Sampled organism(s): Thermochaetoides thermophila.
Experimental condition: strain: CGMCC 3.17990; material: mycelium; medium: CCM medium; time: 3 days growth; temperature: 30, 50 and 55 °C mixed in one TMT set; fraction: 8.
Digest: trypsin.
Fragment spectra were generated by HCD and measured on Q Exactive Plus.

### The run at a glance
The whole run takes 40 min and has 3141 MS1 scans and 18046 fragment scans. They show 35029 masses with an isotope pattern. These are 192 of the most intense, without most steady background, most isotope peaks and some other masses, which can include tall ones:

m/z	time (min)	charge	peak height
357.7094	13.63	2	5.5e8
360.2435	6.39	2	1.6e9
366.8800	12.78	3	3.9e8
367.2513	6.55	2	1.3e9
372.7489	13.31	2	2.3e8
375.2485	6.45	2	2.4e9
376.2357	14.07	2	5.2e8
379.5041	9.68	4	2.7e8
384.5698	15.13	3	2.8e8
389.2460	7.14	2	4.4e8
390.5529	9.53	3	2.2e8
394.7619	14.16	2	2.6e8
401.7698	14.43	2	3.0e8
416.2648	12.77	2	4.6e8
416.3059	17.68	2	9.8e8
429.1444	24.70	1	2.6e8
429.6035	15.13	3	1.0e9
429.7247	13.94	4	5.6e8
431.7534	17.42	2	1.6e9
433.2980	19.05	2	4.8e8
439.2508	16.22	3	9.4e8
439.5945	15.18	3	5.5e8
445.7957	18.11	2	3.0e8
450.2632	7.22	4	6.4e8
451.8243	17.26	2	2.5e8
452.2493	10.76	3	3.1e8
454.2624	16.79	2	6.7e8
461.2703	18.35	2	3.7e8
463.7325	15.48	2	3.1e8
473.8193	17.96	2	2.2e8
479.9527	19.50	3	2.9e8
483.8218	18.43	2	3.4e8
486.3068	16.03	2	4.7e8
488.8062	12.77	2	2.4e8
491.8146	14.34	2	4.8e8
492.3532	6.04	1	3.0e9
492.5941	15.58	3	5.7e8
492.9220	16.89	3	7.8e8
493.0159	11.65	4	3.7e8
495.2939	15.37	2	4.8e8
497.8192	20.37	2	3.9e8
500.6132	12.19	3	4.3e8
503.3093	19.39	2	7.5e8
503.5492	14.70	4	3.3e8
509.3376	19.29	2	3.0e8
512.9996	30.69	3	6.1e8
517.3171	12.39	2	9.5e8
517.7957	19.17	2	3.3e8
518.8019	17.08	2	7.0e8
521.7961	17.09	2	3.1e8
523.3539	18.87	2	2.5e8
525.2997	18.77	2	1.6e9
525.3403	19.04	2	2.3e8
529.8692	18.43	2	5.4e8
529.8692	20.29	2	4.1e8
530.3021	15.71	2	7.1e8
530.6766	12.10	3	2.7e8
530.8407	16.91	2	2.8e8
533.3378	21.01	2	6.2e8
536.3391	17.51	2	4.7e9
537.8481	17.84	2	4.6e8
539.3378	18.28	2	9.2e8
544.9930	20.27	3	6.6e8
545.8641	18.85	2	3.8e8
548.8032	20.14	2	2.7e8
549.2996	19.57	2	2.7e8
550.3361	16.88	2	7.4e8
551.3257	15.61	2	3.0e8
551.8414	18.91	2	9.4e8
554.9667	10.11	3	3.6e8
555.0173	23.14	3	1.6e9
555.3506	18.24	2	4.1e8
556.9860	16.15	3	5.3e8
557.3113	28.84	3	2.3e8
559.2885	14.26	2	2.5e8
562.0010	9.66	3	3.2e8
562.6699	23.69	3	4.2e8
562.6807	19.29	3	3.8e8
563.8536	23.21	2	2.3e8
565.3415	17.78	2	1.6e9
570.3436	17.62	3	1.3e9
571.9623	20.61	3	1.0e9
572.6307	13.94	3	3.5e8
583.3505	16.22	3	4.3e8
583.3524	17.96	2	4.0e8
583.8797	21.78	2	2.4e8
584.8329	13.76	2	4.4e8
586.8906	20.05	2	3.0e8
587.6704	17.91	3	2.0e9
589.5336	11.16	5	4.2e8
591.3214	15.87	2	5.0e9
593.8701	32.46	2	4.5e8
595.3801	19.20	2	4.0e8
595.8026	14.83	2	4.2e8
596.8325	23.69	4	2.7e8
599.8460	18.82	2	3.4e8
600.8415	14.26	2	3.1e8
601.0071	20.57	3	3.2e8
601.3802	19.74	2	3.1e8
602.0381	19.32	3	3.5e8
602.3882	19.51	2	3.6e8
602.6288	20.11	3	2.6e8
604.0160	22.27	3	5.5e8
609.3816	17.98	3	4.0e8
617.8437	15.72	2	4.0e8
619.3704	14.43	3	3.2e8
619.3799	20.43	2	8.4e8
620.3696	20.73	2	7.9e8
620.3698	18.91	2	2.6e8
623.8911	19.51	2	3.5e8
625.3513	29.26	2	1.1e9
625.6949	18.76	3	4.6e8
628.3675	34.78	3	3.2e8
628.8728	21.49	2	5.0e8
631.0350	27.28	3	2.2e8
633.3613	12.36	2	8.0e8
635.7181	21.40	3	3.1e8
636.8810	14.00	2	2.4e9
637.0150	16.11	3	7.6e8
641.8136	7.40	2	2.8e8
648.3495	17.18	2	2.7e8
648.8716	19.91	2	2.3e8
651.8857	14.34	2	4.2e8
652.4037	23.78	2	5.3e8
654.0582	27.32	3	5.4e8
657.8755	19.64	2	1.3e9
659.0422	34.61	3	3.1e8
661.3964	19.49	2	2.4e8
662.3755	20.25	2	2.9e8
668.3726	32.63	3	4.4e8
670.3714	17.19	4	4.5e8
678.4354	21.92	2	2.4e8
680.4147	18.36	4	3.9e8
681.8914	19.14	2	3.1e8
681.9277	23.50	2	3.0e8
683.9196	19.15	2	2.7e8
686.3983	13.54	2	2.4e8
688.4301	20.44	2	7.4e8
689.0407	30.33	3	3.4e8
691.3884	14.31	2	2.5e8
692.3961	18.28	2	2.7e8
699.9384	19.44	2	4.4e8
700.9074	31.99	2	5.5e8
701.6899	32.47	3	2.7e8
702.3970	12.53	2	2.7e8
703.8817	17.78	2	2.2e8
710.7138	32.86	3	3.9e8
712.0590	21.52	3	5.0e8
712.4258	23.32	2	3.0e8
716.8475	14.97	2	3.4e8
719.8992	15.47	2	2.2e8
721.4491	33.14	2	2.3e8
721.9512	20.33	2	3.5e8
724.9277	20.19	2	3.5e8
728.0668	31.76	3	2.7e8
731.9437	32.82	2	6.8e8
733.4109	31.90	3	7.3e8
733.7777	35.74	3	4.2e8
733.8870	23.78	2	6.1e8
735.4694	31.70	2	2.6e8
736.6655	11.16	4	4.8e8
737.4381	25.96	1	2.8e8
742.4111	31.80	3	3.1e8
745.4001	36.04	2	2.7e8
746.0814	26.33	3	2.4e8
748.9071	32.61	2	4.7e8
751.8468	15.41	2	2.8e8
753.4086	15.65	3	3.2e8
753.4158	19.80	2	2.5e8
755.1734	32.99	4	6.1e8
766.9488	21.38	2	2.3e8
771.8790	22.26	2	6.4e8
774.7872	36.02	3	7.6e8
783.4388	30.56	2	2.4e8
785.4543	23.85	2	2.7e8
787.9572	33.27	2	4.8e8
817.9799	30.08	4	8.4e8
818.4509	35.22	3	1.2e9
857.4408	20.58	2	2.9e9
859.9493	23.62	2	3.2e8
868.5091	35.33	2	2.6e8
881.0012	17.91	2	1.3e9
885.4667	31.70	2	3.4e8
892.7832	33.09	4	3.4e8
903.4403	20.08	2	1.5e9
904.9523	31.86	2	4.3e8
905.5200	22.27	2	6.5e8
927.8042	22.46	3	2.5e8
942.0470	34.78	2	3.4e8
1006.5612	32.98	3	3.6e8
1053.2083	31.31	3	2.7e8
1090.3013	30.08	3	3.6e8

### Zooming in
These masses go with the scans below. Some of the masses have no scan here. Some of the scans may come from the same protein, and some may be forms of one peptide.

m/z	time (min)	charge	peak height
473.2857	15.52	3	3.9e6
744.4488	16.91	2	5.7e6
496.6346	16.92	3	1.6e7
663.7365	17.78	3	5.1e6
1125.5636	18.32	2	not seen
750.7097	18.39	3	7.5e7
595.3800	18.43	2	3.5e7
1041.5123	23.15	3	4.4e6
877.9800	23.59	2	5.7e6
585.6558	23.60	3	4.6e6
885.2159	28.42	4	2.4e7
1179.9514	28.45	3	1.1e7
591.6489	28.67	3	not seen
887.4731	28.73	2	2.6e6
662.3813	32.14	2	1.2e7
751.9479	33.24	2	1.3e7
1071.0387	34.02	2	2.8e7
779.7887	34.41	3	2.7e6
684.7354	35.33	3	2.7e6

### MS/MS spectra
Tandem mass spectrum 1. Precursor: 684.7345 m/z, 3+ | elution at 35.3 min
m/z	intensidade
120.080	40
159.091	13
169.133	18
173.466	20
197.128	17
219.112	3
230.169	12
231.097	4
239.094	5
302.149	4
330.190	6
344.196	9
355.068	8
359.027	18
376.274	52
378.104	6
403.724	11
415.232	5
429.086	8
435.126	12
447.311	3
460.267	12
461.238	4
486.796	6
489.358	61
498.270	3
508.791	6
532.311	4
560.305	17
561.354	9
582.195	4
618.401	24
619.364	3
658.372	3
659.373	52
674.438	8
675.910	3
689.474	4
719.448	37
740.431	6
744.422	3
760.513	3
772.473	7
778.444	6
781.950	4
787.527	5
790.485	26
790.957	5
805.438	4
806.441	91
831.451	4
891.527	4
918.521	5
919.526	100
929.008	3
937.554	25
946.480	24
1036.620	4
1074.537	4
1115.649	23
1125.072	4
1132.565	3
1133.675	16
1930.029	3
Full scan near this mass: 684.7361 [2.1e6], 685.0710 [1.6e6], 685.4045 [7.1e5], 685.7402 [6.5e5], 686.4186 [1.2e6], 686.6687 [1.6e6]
Candidate: (+229.16)-AC(+57.02)VVFLPVFATELK(+229.16) (prob. 0.99)
Protein: Squalene monooxygenase (CTHT_0032780, G0S5A1, Chaetomium thermophilum)
Marked peaks: 120.080 F immonium | 169.133 internal-PV-CO | 197.128 internal-PV | 219.112 internal-FA | 230.169 whole tag | 231.097 internal-TE | 344.196 internal-PVF | 376.274 y1 | 415.232 internal-PVFA | 461.238 b2 | 489.358 y2 | 532.311 a3 | 560.305 b3 | 618.401 y3 | 659.373 b4 | 719.448 y4 | 772.473 y5-H2O | 778.444 a5 | 790.485 y5 | 806.441 b5 | 891.527 a6 | 919.526 b6 | 937.554 y6 | 1036.620 y7 | 1115.649 b8 | 1133.675 y8

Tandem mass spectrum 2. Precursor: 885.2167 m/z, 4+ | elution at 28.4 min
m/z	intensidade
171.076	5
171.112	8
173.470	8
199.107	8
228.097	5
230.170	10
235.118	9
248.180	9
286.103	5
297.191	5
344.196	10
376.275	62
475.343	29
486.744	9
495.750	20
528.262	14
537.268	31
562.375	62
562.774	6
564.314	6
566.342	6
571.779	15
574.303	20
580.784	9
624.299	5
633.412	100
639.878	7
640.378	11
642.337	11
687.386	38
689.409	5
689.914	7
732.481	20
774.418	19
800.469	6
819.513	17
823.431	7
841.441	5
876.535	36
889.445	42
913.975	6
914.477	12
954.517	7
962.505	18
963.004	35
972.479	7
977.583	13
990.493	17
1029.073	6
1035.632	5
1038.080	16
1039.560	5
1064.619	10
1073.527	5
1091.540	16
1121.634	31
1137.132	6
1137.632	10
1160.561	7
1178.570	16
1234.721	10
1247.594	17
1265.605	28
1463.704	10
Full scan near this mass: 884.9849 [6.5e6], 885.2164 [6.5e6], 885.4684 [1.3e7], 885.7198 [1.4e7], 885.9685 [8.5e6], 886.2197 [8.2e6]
Candidate: (+229.16)-EASGLSDTTSSPTPGGLGSLSTALGSTGSVASVK(+229.16) (prob. 0.99)
Protein: NIPSNAP domain-containing protein (CTHT_0010700, G0S0N9, Chaetomium thermophilum)
Marked peaks: 171.112 internal-GL | 199.107 internal-PT | 230.170 whole tag | 376.275 y1 | 475.343 y2 | 562.375 y3 | 574.303 b4 | 633.412 y4 | 687.386 b5 | 732.481 y5 | 774.418 b6 | 819.513 y6 | 876.535 y7 | 889.445 b7 | 972.479 b8-H2O | 977.583 y8 | 990.493 b8 | 1029.073 y21-H2O++ | 1038.080 y21++ | 1064.619 y9 | 1073.527 b9-H2O | 1091.540 b9 | 1121.634 y10 | 1137.132 y23++ | 1137.632 y23++ 13C | 1160.561 b10-H2O | 1178.570 b10 | 1234.721 y11 | 1247.594 b11-H2O | 1265.605 b11 | 1463.704 b13

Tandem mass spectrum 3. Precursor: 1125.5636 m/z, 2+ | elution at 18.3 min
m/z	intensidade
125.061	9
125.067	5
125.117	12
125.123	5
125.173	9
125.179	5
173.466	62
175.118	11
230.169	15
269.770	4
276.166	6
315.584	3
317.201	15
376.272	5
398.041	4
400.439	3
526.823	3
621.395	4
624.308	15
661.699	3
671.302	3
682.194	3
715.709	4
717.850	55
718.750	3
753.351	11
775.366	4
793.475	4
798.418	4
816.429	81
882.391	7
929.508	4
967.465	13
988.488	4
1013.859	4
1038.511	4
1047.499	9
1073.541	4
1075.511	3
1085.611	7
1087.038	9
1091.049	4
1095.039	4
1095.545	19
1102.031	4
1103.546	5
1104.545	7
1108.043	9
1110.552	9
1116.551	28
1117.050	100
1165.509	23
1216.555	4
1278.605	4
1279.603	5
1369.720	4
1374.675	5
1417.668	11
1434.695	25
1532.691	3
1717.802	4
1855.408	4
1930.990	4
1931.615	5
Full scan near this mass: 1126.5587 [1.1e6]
Candidate: (+229.16)-SPSLSDIRPGEEESFNTR (prob. 0.99)
Protein: NIPSNAP domain-containing protein (CTHT_0010700, G0S0N9, Chaetomium thermophilum)
Marked peaks: 175.118 y1 | 230.169 whole tag | 276.166 y2 | 317.201 b1 | 624.308 y5 | 717.850 y12++ | 753.351 y6 | 775.366 y13++ | 798.418 b6-H2O | 816.429 b6 | 882.391 y7 | 929.508 b7 | 967.465 y17++ | 1038.511 b17++ | 1085.611 b8 | 1116.551 parent-H2O++ | 1117.050 parent-NH3++ | 1165.509 y10 | 1417.668 y12-NH3 | 1434.695 y12 | 1532.691 y13-NH3

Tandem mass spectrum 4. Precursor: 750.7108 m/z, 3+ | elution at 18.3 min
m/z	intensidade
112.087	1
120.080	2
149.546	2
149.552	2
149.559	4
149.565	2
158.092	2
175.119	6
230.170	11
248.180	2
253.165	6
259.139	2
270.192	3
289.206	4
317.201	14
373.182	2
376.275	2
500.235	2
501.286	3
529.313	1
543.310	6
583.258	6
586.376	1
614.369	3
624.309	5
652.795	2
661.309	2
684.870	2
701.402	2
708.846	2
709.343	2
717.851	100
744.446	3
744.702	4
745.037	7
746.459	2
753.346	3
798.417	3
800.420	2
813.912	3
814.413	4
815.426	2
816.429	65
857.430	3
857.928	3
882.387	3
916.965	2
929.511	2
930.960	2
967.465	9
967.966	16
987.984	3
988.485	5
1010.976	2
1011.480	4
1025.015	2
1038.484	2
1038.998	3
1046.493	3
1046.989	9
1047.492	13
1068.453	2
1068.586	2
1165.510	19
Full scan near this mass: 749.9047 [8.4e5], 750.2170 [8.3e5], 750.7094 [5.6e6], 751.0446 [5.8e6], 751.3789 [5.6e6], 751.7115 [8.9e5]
The same neutral mass as scan 3, in a different charge state and at about the same time. The peaks in common include scan 3's b7, y1, y5, y6, y7, y10, y12++ and y17++.
Candidate: (+229.16)-SPSLSDIRPGEEESFNTR (prob. 0.99)
Protein: NIPSNAP domain-containing protein (CTHT_0010700, G0S0N9, Chaetomium thermophilum)
Marked peaks: 112.087 R-NH3 immonium | 120.080 F immonium | 158.092 y1-NH3 | 175.119 y1 | 230.170 whole tag | 259.139 y2-NH3 | 270.192 internal-IR | 289.206 a1 | 317.201 b1 | 373.182 y3-NH3 | 500.235 internal-PSLSD | 501.286 b3 | 543.310 b8++ | 583.258 y10++ | 586.376 a4 | 614.369 b4 | 624.309 y5 | 652.795 y11-NH3++ | 661.309 y11++ | 684.870 b11++ | 701.402 b5 | 708.846 y12-H2O++ | 709.343 y12-NH3++ | 717.851 y12++ | 744.702 parent-H2O+++ | 745.037 parent-NH3+++ | 753.346 y6 | 798.417 b6-H2O | 813.912 b13++ | 814.413 b13++ 13C | 816.429 b6 | 857.430 b14++ | 857.928 b14++ 13C | 882.387 y7 | 929.511 b7 | 930.960 b15++ | 967.465 y17++ | 967.966 y17++ 13C | 987.984 b16++ | 988.485 b16++ 13C | 1068.453 y9 | 1068.586 b8-NH3 | 1165.510 y10

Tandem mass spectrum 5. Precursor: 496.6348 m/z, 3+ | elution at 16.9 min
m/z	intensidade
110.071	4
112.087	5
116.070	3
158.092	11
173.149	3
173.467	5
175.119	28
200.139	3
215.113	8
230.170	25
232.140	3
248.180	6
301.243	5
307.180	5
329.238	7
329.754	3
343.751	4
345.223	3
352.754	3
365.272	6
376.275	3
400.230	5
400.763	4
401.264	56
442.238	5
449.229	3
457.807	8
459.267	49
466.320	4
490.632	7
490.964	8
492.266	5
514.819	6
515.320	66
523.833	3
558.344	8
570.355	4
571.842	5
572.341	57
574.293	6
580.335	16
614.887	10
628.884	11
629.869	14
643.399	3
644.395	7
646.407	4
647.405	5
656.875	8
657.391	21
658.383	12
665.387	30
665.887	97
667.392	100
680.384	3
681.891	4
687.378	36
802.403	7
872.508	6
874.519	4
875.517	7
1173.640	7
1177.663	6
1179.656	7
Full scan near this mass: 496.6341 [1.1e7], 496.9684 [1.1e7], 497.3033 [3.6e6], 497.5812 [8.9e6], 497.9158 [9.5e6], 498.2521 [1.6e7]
Candidate: (+229.16)-VK(+229.16)DLDNLGR (prob. 0.99)
Protein: Dolichyl-diphosphooligosaccharide--protein glycosyltransferase subunit STT3 (CTHT_0009650, G0S0D7, Chaetomium thermophilum)
Marked peaks: 112.087 R-NH3 immonium | 158.092 y1-NH3 | 175.119 y1 | 215.113 y2-NH3 | 230.170 whole tag | 232.140 y2 | 301.243 a1 | 329.238 b1 | 343.751 b2++ | 345.223 y3 | 401.264 b3++ | 442.238 y4-NH3 | 457.807 b4++ | 459.267 y4 | 490.632 parent-H2O+++ | 490.964 parent-NH3+++ | 515.320 b5++ | 572.341 b6++ | 574.293 y5 | 580.335 y8++ | 628.884 b7++ | 657.391 b8++ | 687.378 y6 | 802.403 y7

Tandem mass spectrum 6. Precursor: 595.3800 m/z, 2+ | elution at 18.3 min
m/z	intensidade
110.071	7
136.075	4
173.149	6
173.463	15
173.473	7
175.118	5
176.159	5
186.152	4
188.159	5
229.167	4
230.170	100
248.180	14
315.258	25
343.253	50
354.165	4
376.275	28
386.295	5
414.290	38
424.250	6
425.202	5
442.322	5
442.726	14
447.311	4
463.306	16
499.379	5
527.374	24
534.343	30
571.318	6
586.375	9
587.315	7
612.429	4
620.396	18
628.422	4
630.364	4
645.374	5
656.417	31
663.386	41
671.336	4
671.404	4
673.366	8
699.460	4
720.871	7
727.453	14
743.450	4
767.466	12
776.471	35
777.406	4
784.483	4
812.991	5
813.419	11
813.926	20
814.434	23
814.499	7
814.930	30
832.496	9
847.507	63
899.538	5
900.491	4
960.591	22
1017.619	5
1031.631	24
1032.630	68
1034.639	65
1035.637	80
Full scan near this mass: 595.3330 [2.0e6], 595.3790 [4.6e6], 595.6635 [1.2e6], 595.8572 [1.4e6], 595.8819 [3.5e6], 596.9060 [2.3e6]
Candidate: (+229.16)-LAIEASK(+229.16) (prob. 0.99)
Protein: ENTH domain-containing protein (CTHT_0042580, G0SAK2, Chaetomium thermophilum)
Marked peaks: 230.170 whole tag | 315.258 a1 | 343.253 b1 | 376.275 y1 | 386.295 a2 | 414.290 b2 | 463.306 y2 | 499.379 a3 | 527.374 b3 | 534.343 y3 | 586.375 parent-H2O++ | 628.422 a4 | 645.374 y4-H2O | 656.417 b4 | 663.386 y4 | 699.460 a5 | 727.453 b5 | 776.471 y5 | 847.507 y6

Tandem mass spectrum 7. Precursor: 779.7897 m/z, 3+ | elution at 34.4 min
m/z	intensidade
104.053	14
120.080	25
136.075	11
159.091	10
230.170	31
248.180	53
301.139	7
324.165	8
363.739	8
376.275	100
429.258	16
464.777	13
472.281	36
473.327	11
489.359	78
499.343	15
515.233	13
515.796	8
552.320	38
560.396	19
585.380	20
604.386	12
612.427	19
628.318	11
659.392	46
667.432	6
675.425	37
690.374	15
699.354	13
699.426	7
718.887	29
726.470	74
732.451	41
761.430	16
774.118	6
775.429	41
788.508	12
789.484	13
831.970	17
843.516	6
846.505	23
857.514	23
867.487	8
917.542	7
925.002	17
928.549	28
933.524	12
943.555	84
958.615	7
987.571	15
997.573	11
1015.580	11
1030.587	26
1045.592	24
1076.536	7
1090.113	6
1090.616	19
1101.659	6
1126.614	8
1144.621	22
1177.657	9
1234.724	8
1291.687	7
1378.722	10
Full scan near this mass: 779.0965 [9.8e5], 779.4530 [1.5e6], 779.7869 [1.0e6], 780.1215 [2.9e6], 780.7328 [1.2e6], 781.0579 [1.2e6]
Candidate: unassigned

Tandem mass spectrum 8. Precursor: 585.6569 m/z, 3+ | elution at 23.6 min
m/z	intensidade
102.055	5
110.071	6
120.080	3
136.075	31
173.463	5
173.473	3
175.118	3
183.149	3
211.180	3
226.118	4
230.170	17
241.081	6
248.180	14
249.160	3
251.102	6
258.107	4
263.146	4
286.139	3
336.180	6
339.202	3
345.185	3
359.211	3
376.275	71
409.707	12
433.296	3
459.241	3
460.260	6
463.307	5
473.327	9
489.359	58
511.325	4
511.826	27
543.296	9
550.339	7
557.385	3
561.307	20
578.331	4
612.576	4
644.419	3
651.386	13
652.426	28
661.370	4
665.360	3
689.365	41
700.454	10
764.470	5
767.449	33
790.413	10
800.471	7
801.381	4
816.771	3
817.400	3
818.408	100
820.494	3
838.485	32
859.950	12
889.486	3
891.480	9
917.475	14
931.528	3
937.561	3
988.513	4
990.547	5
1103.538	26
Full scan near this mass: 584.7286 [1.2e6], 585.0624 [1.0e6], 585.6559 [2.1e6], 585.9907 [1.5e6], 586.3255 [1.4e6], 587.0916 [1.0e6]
Candidate: (+229.16)-ETTQEVADYLK(+229.16) (prob. 0.99)
Protein: RNA helicase (CTHT_0023700, G0S512, Chaetomium thermophilum)
Marked peaks: 102.055 E immonium | 136.075 Y immonium | 230.170 whole tag | 258.107 internal-QE | 286.139 internal-VAD | 359.211 b1 | 376.275 y1 | 460.260 b2 | 489.359 y2 | 543.296 b3-H2O | 561.307 b3 | 652.426 y3 | 661.370 a4 | 689.365 b4 | 767.449 y4 | 790.413 a5 | 801.381 b5-NH3 | 818.408 b5 | 838.485 y5 | 889.486 a6 | 917.475 b6 | 937.561 y6 | 988.513 b7 | 1103.538 b8

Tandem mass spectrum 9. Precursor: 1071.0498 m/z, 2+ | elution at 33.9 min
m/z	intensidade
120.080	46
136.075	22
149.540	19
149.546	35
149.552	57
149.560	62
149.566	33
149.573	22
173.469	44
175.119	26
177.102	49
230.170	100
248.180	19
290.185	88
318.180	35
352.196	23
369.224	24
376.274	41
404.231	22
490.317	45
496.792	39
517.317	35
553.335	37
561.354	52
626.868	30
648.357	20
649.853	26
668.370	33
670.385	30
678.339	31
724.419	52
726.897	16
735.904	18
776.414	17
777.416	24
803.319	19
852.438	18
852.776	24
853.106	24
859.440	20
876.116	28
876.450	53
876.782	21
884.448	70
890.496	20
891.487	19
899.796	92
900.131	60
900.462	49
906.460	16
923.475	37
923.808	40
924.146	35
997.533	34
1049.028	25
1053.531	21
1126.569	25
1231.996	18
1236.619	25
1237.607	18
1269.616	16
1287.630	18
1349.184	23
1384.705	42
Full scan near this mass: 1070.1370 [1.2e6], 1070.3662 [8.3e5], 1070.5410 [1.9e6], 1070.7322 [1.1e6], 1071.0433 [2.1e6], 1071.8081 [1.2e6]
Candidate: (+229.16)-SSLMQEFSFWPTTPPR isolated at M+1 (prob. 0.70)
Protein: NIPSNAP domain-containing protein (CTHT_0010700, G0S0N9, Chaetomium thermophilum), if the peptide is right
Marked peaks: 120.080 F immonium | 175.119 y1 | 230.170 whole tag | 352.196 y3-NH3 | 369.224 y3 | 404.231 b2 | 517.317 b3 | 648.357 b4 | 668.370 y6 | 776.414 b5 | 777.416 b5 13C

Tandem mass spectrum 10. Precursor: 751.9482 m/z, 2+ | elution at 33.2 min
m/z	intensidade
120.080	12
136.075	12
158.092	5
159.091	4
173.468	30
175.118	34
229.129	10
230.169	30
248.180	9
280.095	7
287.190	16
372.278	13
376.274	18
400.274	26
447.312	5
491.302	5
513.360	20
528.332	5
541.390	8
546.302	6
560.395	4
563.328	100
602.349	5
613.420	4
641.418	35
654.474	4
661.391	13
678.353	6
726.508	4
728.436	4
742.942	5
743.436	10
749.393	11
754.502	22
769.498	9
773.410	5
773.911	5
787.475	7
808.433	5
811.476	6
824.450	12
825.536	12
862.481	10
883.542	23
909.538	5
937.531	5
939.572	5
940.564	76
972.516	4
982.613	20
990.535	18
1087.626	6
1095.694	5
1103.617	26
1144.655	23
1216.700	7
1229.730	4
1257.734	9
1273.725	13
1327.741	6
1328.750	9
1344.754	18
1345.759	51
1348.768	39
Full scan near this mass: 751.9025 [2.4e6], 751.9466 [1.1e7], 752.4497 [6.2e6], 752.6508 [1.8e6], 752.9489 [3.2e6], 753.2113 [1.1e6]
Candidate: (+229.16)-GILQIADFGLAR (prob. 0.99)
Protein: Serine/threonine-protein kinase BUR1 (CTHT_0028110, G0S7H0, Chaetomium thermophilum)
Marked peaks: 120.080 F immonium | 158.092 y1-NH3 | 175.118 y1 | 229.129 y2-NH3 | 230.169 whole tag | 287.190 b1 | 372.278 a2 | 400.274 b2 | 513.360 b3 | 546.302 y5-NH3 | 563.328 y5 | 613.420 a4 | 641.418 b4 | 678.353 y6 | 726.508 a5 | 742.942 parent-H2O++ | 743.436 parent-NH3++ | 749.393 y7 | 754.502 b5 | 825.536 b6 | 862.481 y8 | 940.564 b7 | 972.516 y9-H2O | 990.535 y9 | 1087.626 b8 | 1103.617 y10 | 1144.655 b9 | 1216.700 y11 | 1257.734 b10

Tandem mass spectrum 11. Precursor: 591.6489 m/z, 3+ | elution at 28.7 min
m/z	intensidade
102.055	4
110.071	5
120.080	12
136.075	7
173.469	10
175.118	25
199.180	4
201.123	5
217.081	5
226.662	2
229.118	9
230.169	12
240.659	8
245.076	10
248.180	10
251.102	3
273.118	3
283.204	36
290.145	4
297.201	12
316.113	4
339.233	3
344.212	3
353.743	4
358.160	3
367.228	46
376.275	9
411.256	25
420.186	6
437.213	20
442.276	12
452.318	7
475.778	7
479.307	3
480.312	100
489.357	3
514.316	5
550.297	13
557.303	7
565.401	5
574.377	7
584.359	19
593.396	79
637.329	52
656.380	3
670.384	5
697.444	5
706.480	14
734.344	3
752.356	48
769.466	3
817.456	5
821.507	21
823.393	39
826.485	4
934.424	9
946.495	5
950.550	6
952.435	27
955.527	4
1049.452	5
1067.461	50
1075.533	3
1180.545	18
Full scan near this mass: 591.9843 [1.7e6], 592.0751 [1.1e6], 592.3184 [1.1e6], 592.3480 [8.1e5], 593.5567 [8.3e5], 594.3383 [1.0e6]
Candidate: (+229.16)-HLIIDEADSLFDR (prob. 0.99)
Protein: RNA helicase (CTHT_0023700, G0S512, Chaetomium thermophilum)
Marked peaks: 102.055 E immonium | 110.071 H immonium | 120.080 F immonium | 175.118 y1 | 201.123 internal-SL | 217.081 internal-DE-CO | 229.118 internal-ID | 230.169 whole tag | 240.659 b2++ | 245.076 internal-DE | 273.118 y2-NH3 | 290.145 y2 | 297.201 b3++ | 316.113 internal-DEA | 339.233 a1 | 353.743 b4++ | 358.160 internal-IDE | 367.228 b1 | 411.256 b5++ | 420.186 y3-NH3 | 437.213 y3 | 452.318 a2 | 475.778 b6++ | 480.312 b2 | 550.297 y4 | 565.401 a3 | 593.396 b3 | 637.329 y5 | 706.480 b4 | 734.344 y6-H2O | 752.356 y6 | 821.507 b5 | 823.393 y7 | 934.424 y8-H2O | 950.550 b6 | 952.435 y8 | 1049.452 y9-H2O | 1067.461 y9 | 1180.545 y10

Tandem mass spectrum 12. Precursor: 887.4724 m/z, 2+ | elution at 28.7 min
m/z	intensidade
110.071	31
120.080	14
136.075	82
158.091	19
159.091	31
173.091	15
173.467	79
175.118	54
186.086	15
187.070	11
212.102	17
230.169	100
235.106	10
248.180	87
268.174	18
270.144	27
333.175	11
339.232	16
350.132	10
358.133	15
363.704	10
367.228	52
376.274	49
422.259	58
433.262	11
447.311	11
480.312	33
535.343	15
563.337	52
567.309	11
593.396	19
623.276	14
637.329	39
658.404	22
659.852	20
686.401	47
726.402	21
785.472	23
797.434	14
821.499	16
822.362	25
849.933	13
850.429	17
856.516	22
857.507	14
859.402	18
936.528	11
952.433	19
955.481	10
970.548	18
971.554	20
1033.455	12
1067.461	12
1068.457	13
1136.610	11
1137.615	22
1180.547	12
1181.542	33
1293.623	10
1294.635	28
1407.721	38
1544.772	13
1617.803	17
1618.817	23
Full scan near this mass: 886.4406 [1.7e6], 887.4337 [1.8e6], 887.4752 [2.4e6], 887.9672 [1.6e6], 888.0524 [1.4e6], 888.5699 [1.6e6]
Candidate: (+229.16)-HLIIDEADSLFDR isolated at M+1 (prob. 0.99)
Protein: RNA helicase (CTHT_0023700, G0S512, Chaetomium thermophilum)
Marked peaks: 110.071 H immonium | 120.080 F immonium | 158.091 y1-NH3 | 175.118 y1 | 230.169 whole tag | 339.232 a1 | 367.228 b1 | 480.312 b2 | 593.396 b3 | 637.329 y5 | 821.499 b5 | 952.433 y8 | 1067.461 y9 | 1068.457 y9 13C | 1136.610 b8 | 1137.615 b8 13C | 1180.547 y10 | 1181.542 y10 13C | 1293.623 y11 | 1294.635 y11 13C

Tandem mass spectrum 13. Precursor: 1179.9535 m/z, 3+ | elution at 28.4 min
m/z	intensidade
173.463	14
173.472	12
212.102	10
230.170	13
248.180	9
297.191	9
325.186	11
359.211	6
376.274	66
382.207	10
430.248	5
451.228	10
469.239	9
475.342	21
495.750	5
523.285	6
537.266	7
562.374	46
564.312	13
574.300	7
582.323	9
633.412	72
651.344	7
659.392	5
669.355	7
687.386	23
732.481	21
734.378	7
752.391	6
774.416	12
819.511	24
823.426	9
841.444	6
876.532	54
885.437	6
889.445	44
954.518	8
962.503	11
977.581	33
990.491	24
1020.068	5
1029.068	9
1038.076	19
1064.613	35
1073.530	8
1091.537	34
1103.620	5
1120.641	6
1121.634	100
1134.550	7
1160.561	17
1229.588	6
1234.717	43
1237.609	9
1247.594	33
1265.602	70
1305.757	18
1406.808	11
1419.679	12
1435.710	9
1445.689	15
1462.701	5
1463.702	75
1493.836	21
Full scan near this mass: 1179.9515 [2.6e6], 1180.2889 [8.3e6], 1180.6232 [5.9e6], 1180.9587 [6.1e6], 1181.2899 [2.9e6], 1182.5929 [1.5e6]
Same neutral mass as scan 2, in a different charge state and at about the same time. Recurring here: that scan's y5, y6, y7, y8, y9, y10, y11 and y21++.
Candidate: (+229.16)-EASGLSDTTSSPTPGGLGSLSTALGSTGSVASVK(+229.16) (prob. 0.99)
Protein: NIPSNAP domain-containing protein (CTHT_0010700, G0S0N9, Chaetomium thermophilum)
Marked peaks: 212.102 internal-PGG | 230.170 whole tag | 325.186 internal-PGGL | 359.211 b1 | 376.274 y1 | 382.207 internal-PGGLG | 430.248 b2 | 469.239 internal-PGGLGS | 475.342 y2 | 523.285 internal-PTPGGL | 562.374 y3 | 574.300 b4 | 633.412 y4 | 659.392 a5 | 687.386 b5 | 732.481 y5 | 774.416 b6 | 819.511 y6 | 876.532 y7 | 889.445 b7 | 977.581 y8 | 990.491 b8 | 1029.068 y21-H2O++ | 1038.076 y21++ | 1064.613 y9 | 1073.530 b9-H2O | 1091.537 b9 | 1103.620 y10-H2O | 1121.634 y10 | 1160.561 b10-H2O | 1234.717 y11 | 1237.609 a11 | 1247.594 b11-H2O | 1265.602 b11 | 1305.757 y12 | 1406.808 y13 | 1435.710 a13 | 1445.689 b13-H2O | 1463.702 b13 | 1493.836 y14

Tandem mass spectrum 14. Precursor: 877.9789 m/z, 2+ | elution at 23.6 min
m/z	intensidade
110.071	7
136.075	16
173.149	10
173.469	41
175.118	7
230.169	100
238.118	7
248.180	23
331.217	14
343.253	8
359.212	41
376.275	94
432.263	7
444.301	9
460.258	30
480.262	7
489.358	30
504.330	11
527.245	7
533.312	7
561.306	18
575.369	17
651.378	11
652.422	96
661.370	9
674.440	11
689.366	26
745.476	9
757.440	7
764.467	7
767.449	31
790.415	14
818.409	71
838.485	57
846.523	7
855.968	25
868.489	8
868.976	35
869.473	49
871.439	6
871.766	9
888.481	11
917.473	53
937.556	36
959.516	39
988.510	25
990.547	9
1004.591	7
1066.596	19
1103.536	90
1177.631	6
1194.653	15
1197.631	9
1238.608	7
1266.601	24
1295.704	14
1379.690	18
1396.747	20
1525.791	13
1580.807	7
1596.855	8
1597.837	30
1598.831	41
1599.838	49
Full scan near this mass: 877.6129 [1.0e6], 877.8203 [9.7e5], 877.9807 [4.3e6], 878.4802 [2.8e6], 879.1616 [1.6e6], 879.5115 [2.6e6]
The same neutral mass as scan 8, in a different charge state and at about the same time. Recurring here: that scan's b7, b8, y1, y2, y3, y4, y5 and y6.
Candidate: (+229.16)-ETTQEVADYLK(+229.16) (prob. 0.99)
Protein: RNA helicase (CTHT_0023700, G0S512, Chaetomium thermophilum)
Marked peaks: 136.075 Y immonium | 230.169 whole tag | 331.217 a1 | 359.212 b1 | 376.275 y1 | 432.263 a2 | 460.258 b2 | 489.358 y2 | 533.312 a3 | 561.306 b3 | 652.422 y3 | 661.370 a4 | 689.366 b4 | 767.449 y4 | 790.415 a5 | 818.409 b5 | 838.485 y5 | 868.976 parent-H2O++ | 869.473 parent-NH3++ | 917.473 b6 | 937.556 y6 | 988.510 b7 | 1066.596 y7 | 1103.536 b8 | 1177.631 y8-NH3 | 1194.653 y8 | 1238.608 a9 | 1266.601 b9 | 1295.704 y9 | 1379.690 b10 | 1396.747 y10

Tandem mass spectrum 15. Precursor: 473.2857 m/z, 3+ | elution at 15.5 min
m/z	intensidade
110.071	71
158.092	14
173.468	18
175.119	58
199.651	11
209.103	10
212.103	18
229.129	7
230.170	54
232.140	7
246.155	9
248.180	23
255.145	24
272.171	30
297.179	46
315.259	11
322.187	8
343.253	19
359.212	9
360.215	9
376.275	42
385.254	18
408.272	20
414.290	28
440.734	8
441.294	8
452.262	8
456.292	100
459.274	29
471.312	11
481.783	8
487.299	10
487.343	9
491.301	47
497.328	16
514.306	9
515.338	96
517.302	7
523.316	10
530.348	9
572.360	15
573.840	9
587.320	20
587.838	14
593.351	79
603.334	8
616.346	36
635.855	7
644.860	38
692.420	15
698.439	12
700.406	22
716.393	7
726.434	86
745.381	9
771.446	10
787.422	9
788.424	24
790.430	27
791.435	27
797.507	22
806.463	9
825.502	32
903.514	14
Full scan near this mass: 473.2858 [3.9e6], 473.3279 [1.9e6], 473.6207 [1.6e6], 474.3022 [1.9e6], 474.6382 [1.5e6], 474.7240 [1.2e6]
Candidate: (+229.16)-IATPNVHAIPR (prob. 0.99)
Protein: RNA helicase (CTHT_0023700, G0S512, Chaetomium thermophilum)
Marked peaks: 110.071 H immonium | 158.092 y1-NH3 | 175.119 y1 | 209.103 internal-HA | 212.103 internal-PN | 230.170 whole tag | 255.145 y2-NH3 | 272.171 y2 | 297.179 y5++ | 315.259 a1 | 322.187 internal-HAI | 343.253 b1 | 385.254 y3 | 414.290 b2 | 452.262 y8++ | 456.292 y4 | 481.783 b7++ | 487.343 a3 | 497.328 b3-H2O | 515.338 b3 | 517.302 b8++ | 573.840 b9++ | 593.351 y5 | 692.420 y6 | 698.439 a5 | 726.434 b5 | 797.507 a6 | 806.463 y7 | 825.502 b6 | 903.514 y8

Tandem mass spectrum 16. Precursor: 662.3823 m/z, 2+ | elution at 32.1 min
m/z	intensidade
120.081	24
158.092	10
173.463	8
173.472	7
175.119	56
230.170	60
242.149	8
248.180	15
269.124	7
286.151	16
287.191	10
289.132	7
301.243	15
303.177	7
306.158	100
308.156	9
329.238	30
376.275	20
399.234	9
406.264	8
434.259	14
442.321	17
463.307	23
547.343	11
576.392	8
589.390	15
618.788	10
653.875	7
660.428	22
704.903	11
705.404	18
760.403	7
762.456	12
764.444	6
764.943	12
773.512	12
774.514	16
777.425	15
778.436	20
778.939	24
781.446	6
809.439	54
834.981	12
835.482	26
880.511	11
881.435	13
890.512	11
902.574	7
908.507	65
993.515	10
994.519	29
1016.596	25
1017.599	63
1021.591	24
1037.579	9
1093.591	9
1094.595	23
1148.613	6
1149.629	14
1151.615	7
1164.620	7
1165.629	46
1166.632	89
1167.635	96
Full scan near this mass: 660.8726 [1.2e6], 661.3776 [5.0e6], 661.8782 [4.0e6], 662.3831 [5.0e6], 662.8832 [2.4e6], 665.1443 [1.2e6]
Candidate: (+229.16)-GFIDFVIQR (prob. 0.99)
Protein: L-2-hydroxyglutarate dehydrogenase, mitochondrial (CTHT_0033760, G0S5V5, Chaetomium thermophilum)
Marked peaks: 120.081 F immonium | 158.092 y1-NH3 | 175.119 y1 | 230.170 whole tag | 286.151 y2-NH3 | 287.191 b1 | 303.177 y2 | 399.234 y3-NH3 | 406.264 a2 | 434.259 b2 | 547.343 b3 | 653.875 parent-NH3++ | 760.403 y6-NH3 | 777.425 y6 | 781.446 a5 | 809.439 b5 | 880.511 a6 | 890.512 y7 | 908.507 b6 | 1021.591 b7 | 1037.579 y8
Probably co-isolated: (+229.16)-VLFALQDMR/2 at m/z 661.38, with 306.158 y2 | 442.321 b2 | 589.390 b3 | 660.428 b4 | 773.512 b5 | 993.515 y8 | 1016.596 b7

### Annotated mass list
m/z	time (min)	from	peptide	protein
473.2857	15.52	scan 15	(+229.16)-IATPNVHAIPR	RNA helicase (G0S512)
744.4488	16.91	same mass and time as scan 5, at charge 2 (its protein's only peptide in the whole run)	(+229.16)-VK(+229.16)DLDNLGR	Dolichyl-diphosphooligosaccharide--protein glycosyltransferase subunit STT3 (G0S0D7) (rests on one peptide)
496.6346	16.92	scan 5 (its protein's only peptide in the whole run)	(+229.16)-VK(+229.16)DLDNLGR	Dolichyl-diphosphooligosaccharide--protein glycosyltransferase subunit STT3 (G0S0D7) (rests on one peptide)
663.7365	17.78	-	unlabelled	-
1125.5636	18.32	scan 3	(+229.16)-SPSLSDIRPGEEESFNTR	NIPSNAP domain-containing protein (G0S0N9)
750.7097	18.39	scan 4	(+229.16)-SPSLSDIRPGEEESFNTR	NIPSNAP domain-containing protein (G0S0N9)
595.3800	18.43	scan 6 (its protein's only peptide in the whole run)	(+229.16)-LAIEASK(+229.16)	ENTH domain-containing protein (G0SAK2) (rests on one peptide)
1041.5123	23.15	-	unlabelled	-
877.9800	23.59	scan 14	(+229.16)-ETTQEVADYLK(+229.16)	RNA helicase (G0S512)
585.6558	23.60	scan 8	(+229.16)-ETTQEVADYLK(+229.16)	RNA helicase (G0S512)
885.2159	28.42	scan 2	(+229.16)-EASGLSDTTSSPTPGGLGSLSTALGSTGSVASVK(+229.16)	NIPSNAP domain-containing protein (G0S0N9)
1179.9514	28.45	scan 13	(+229.16)-EASGLSDTTSSPTPGGLGSLSTALGSTGSVASVK(+229.16)	NIPSNAP domain-containing protein (G0S0N9)
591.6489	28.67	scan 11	(+229.16)-HLIIDEADSLFDR	RNA helicase (G0S512)
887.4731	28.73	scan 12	(+229.16)-HLIIDEADSLFDR isolated at M+1	RNA helicase (G0S512)
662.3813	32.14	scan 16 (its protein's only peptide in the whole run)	(+229.16)-GFIDFVIQR	L-2-hydroxyglutarate dehydrogenase, mitochondrial (G0S5V5) (rests on one peptide)
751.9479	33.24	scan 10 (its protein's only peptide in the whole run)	(+229.16)-GILQIADFGLAR	Serine/threonine-protein kinase BUR1 (G0S7H0) (rests on one peptide)
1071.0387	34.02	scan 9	(+229.16)-SSLMQEFSFWPTTPPR isolated at M+1 (uncertain)	NIPSNAP domain-containing protein (G0S0N9), if the peptide is right
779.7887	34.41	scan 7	unlabelled	-
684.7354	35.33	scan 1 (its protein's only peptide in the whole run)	(+229.16)-AC(+57.02)VVFLPVFATELK(+229.16)	Squalene monooxygenase (G0S5A1) (rests on one peptide)

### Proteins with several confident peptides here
- Scans 2, 3, 4 and 13: 2 peptides of NIPSNAP domain-containing protein (CTHT_0010700, G0S0N9, Chaetomium thermophilum). These scans cover residues 37-54 and 70-103 of its 355 residues. Scan 9 may belong here too.
- Scans 8, 11, 12, 14 and 15: 3 peptides of RNA helicase (CTHT_0023700, G0S512, Chaetomium thermophilum). These scans cover residues 348-360, 405-415 and 471-481 of its 616 residues.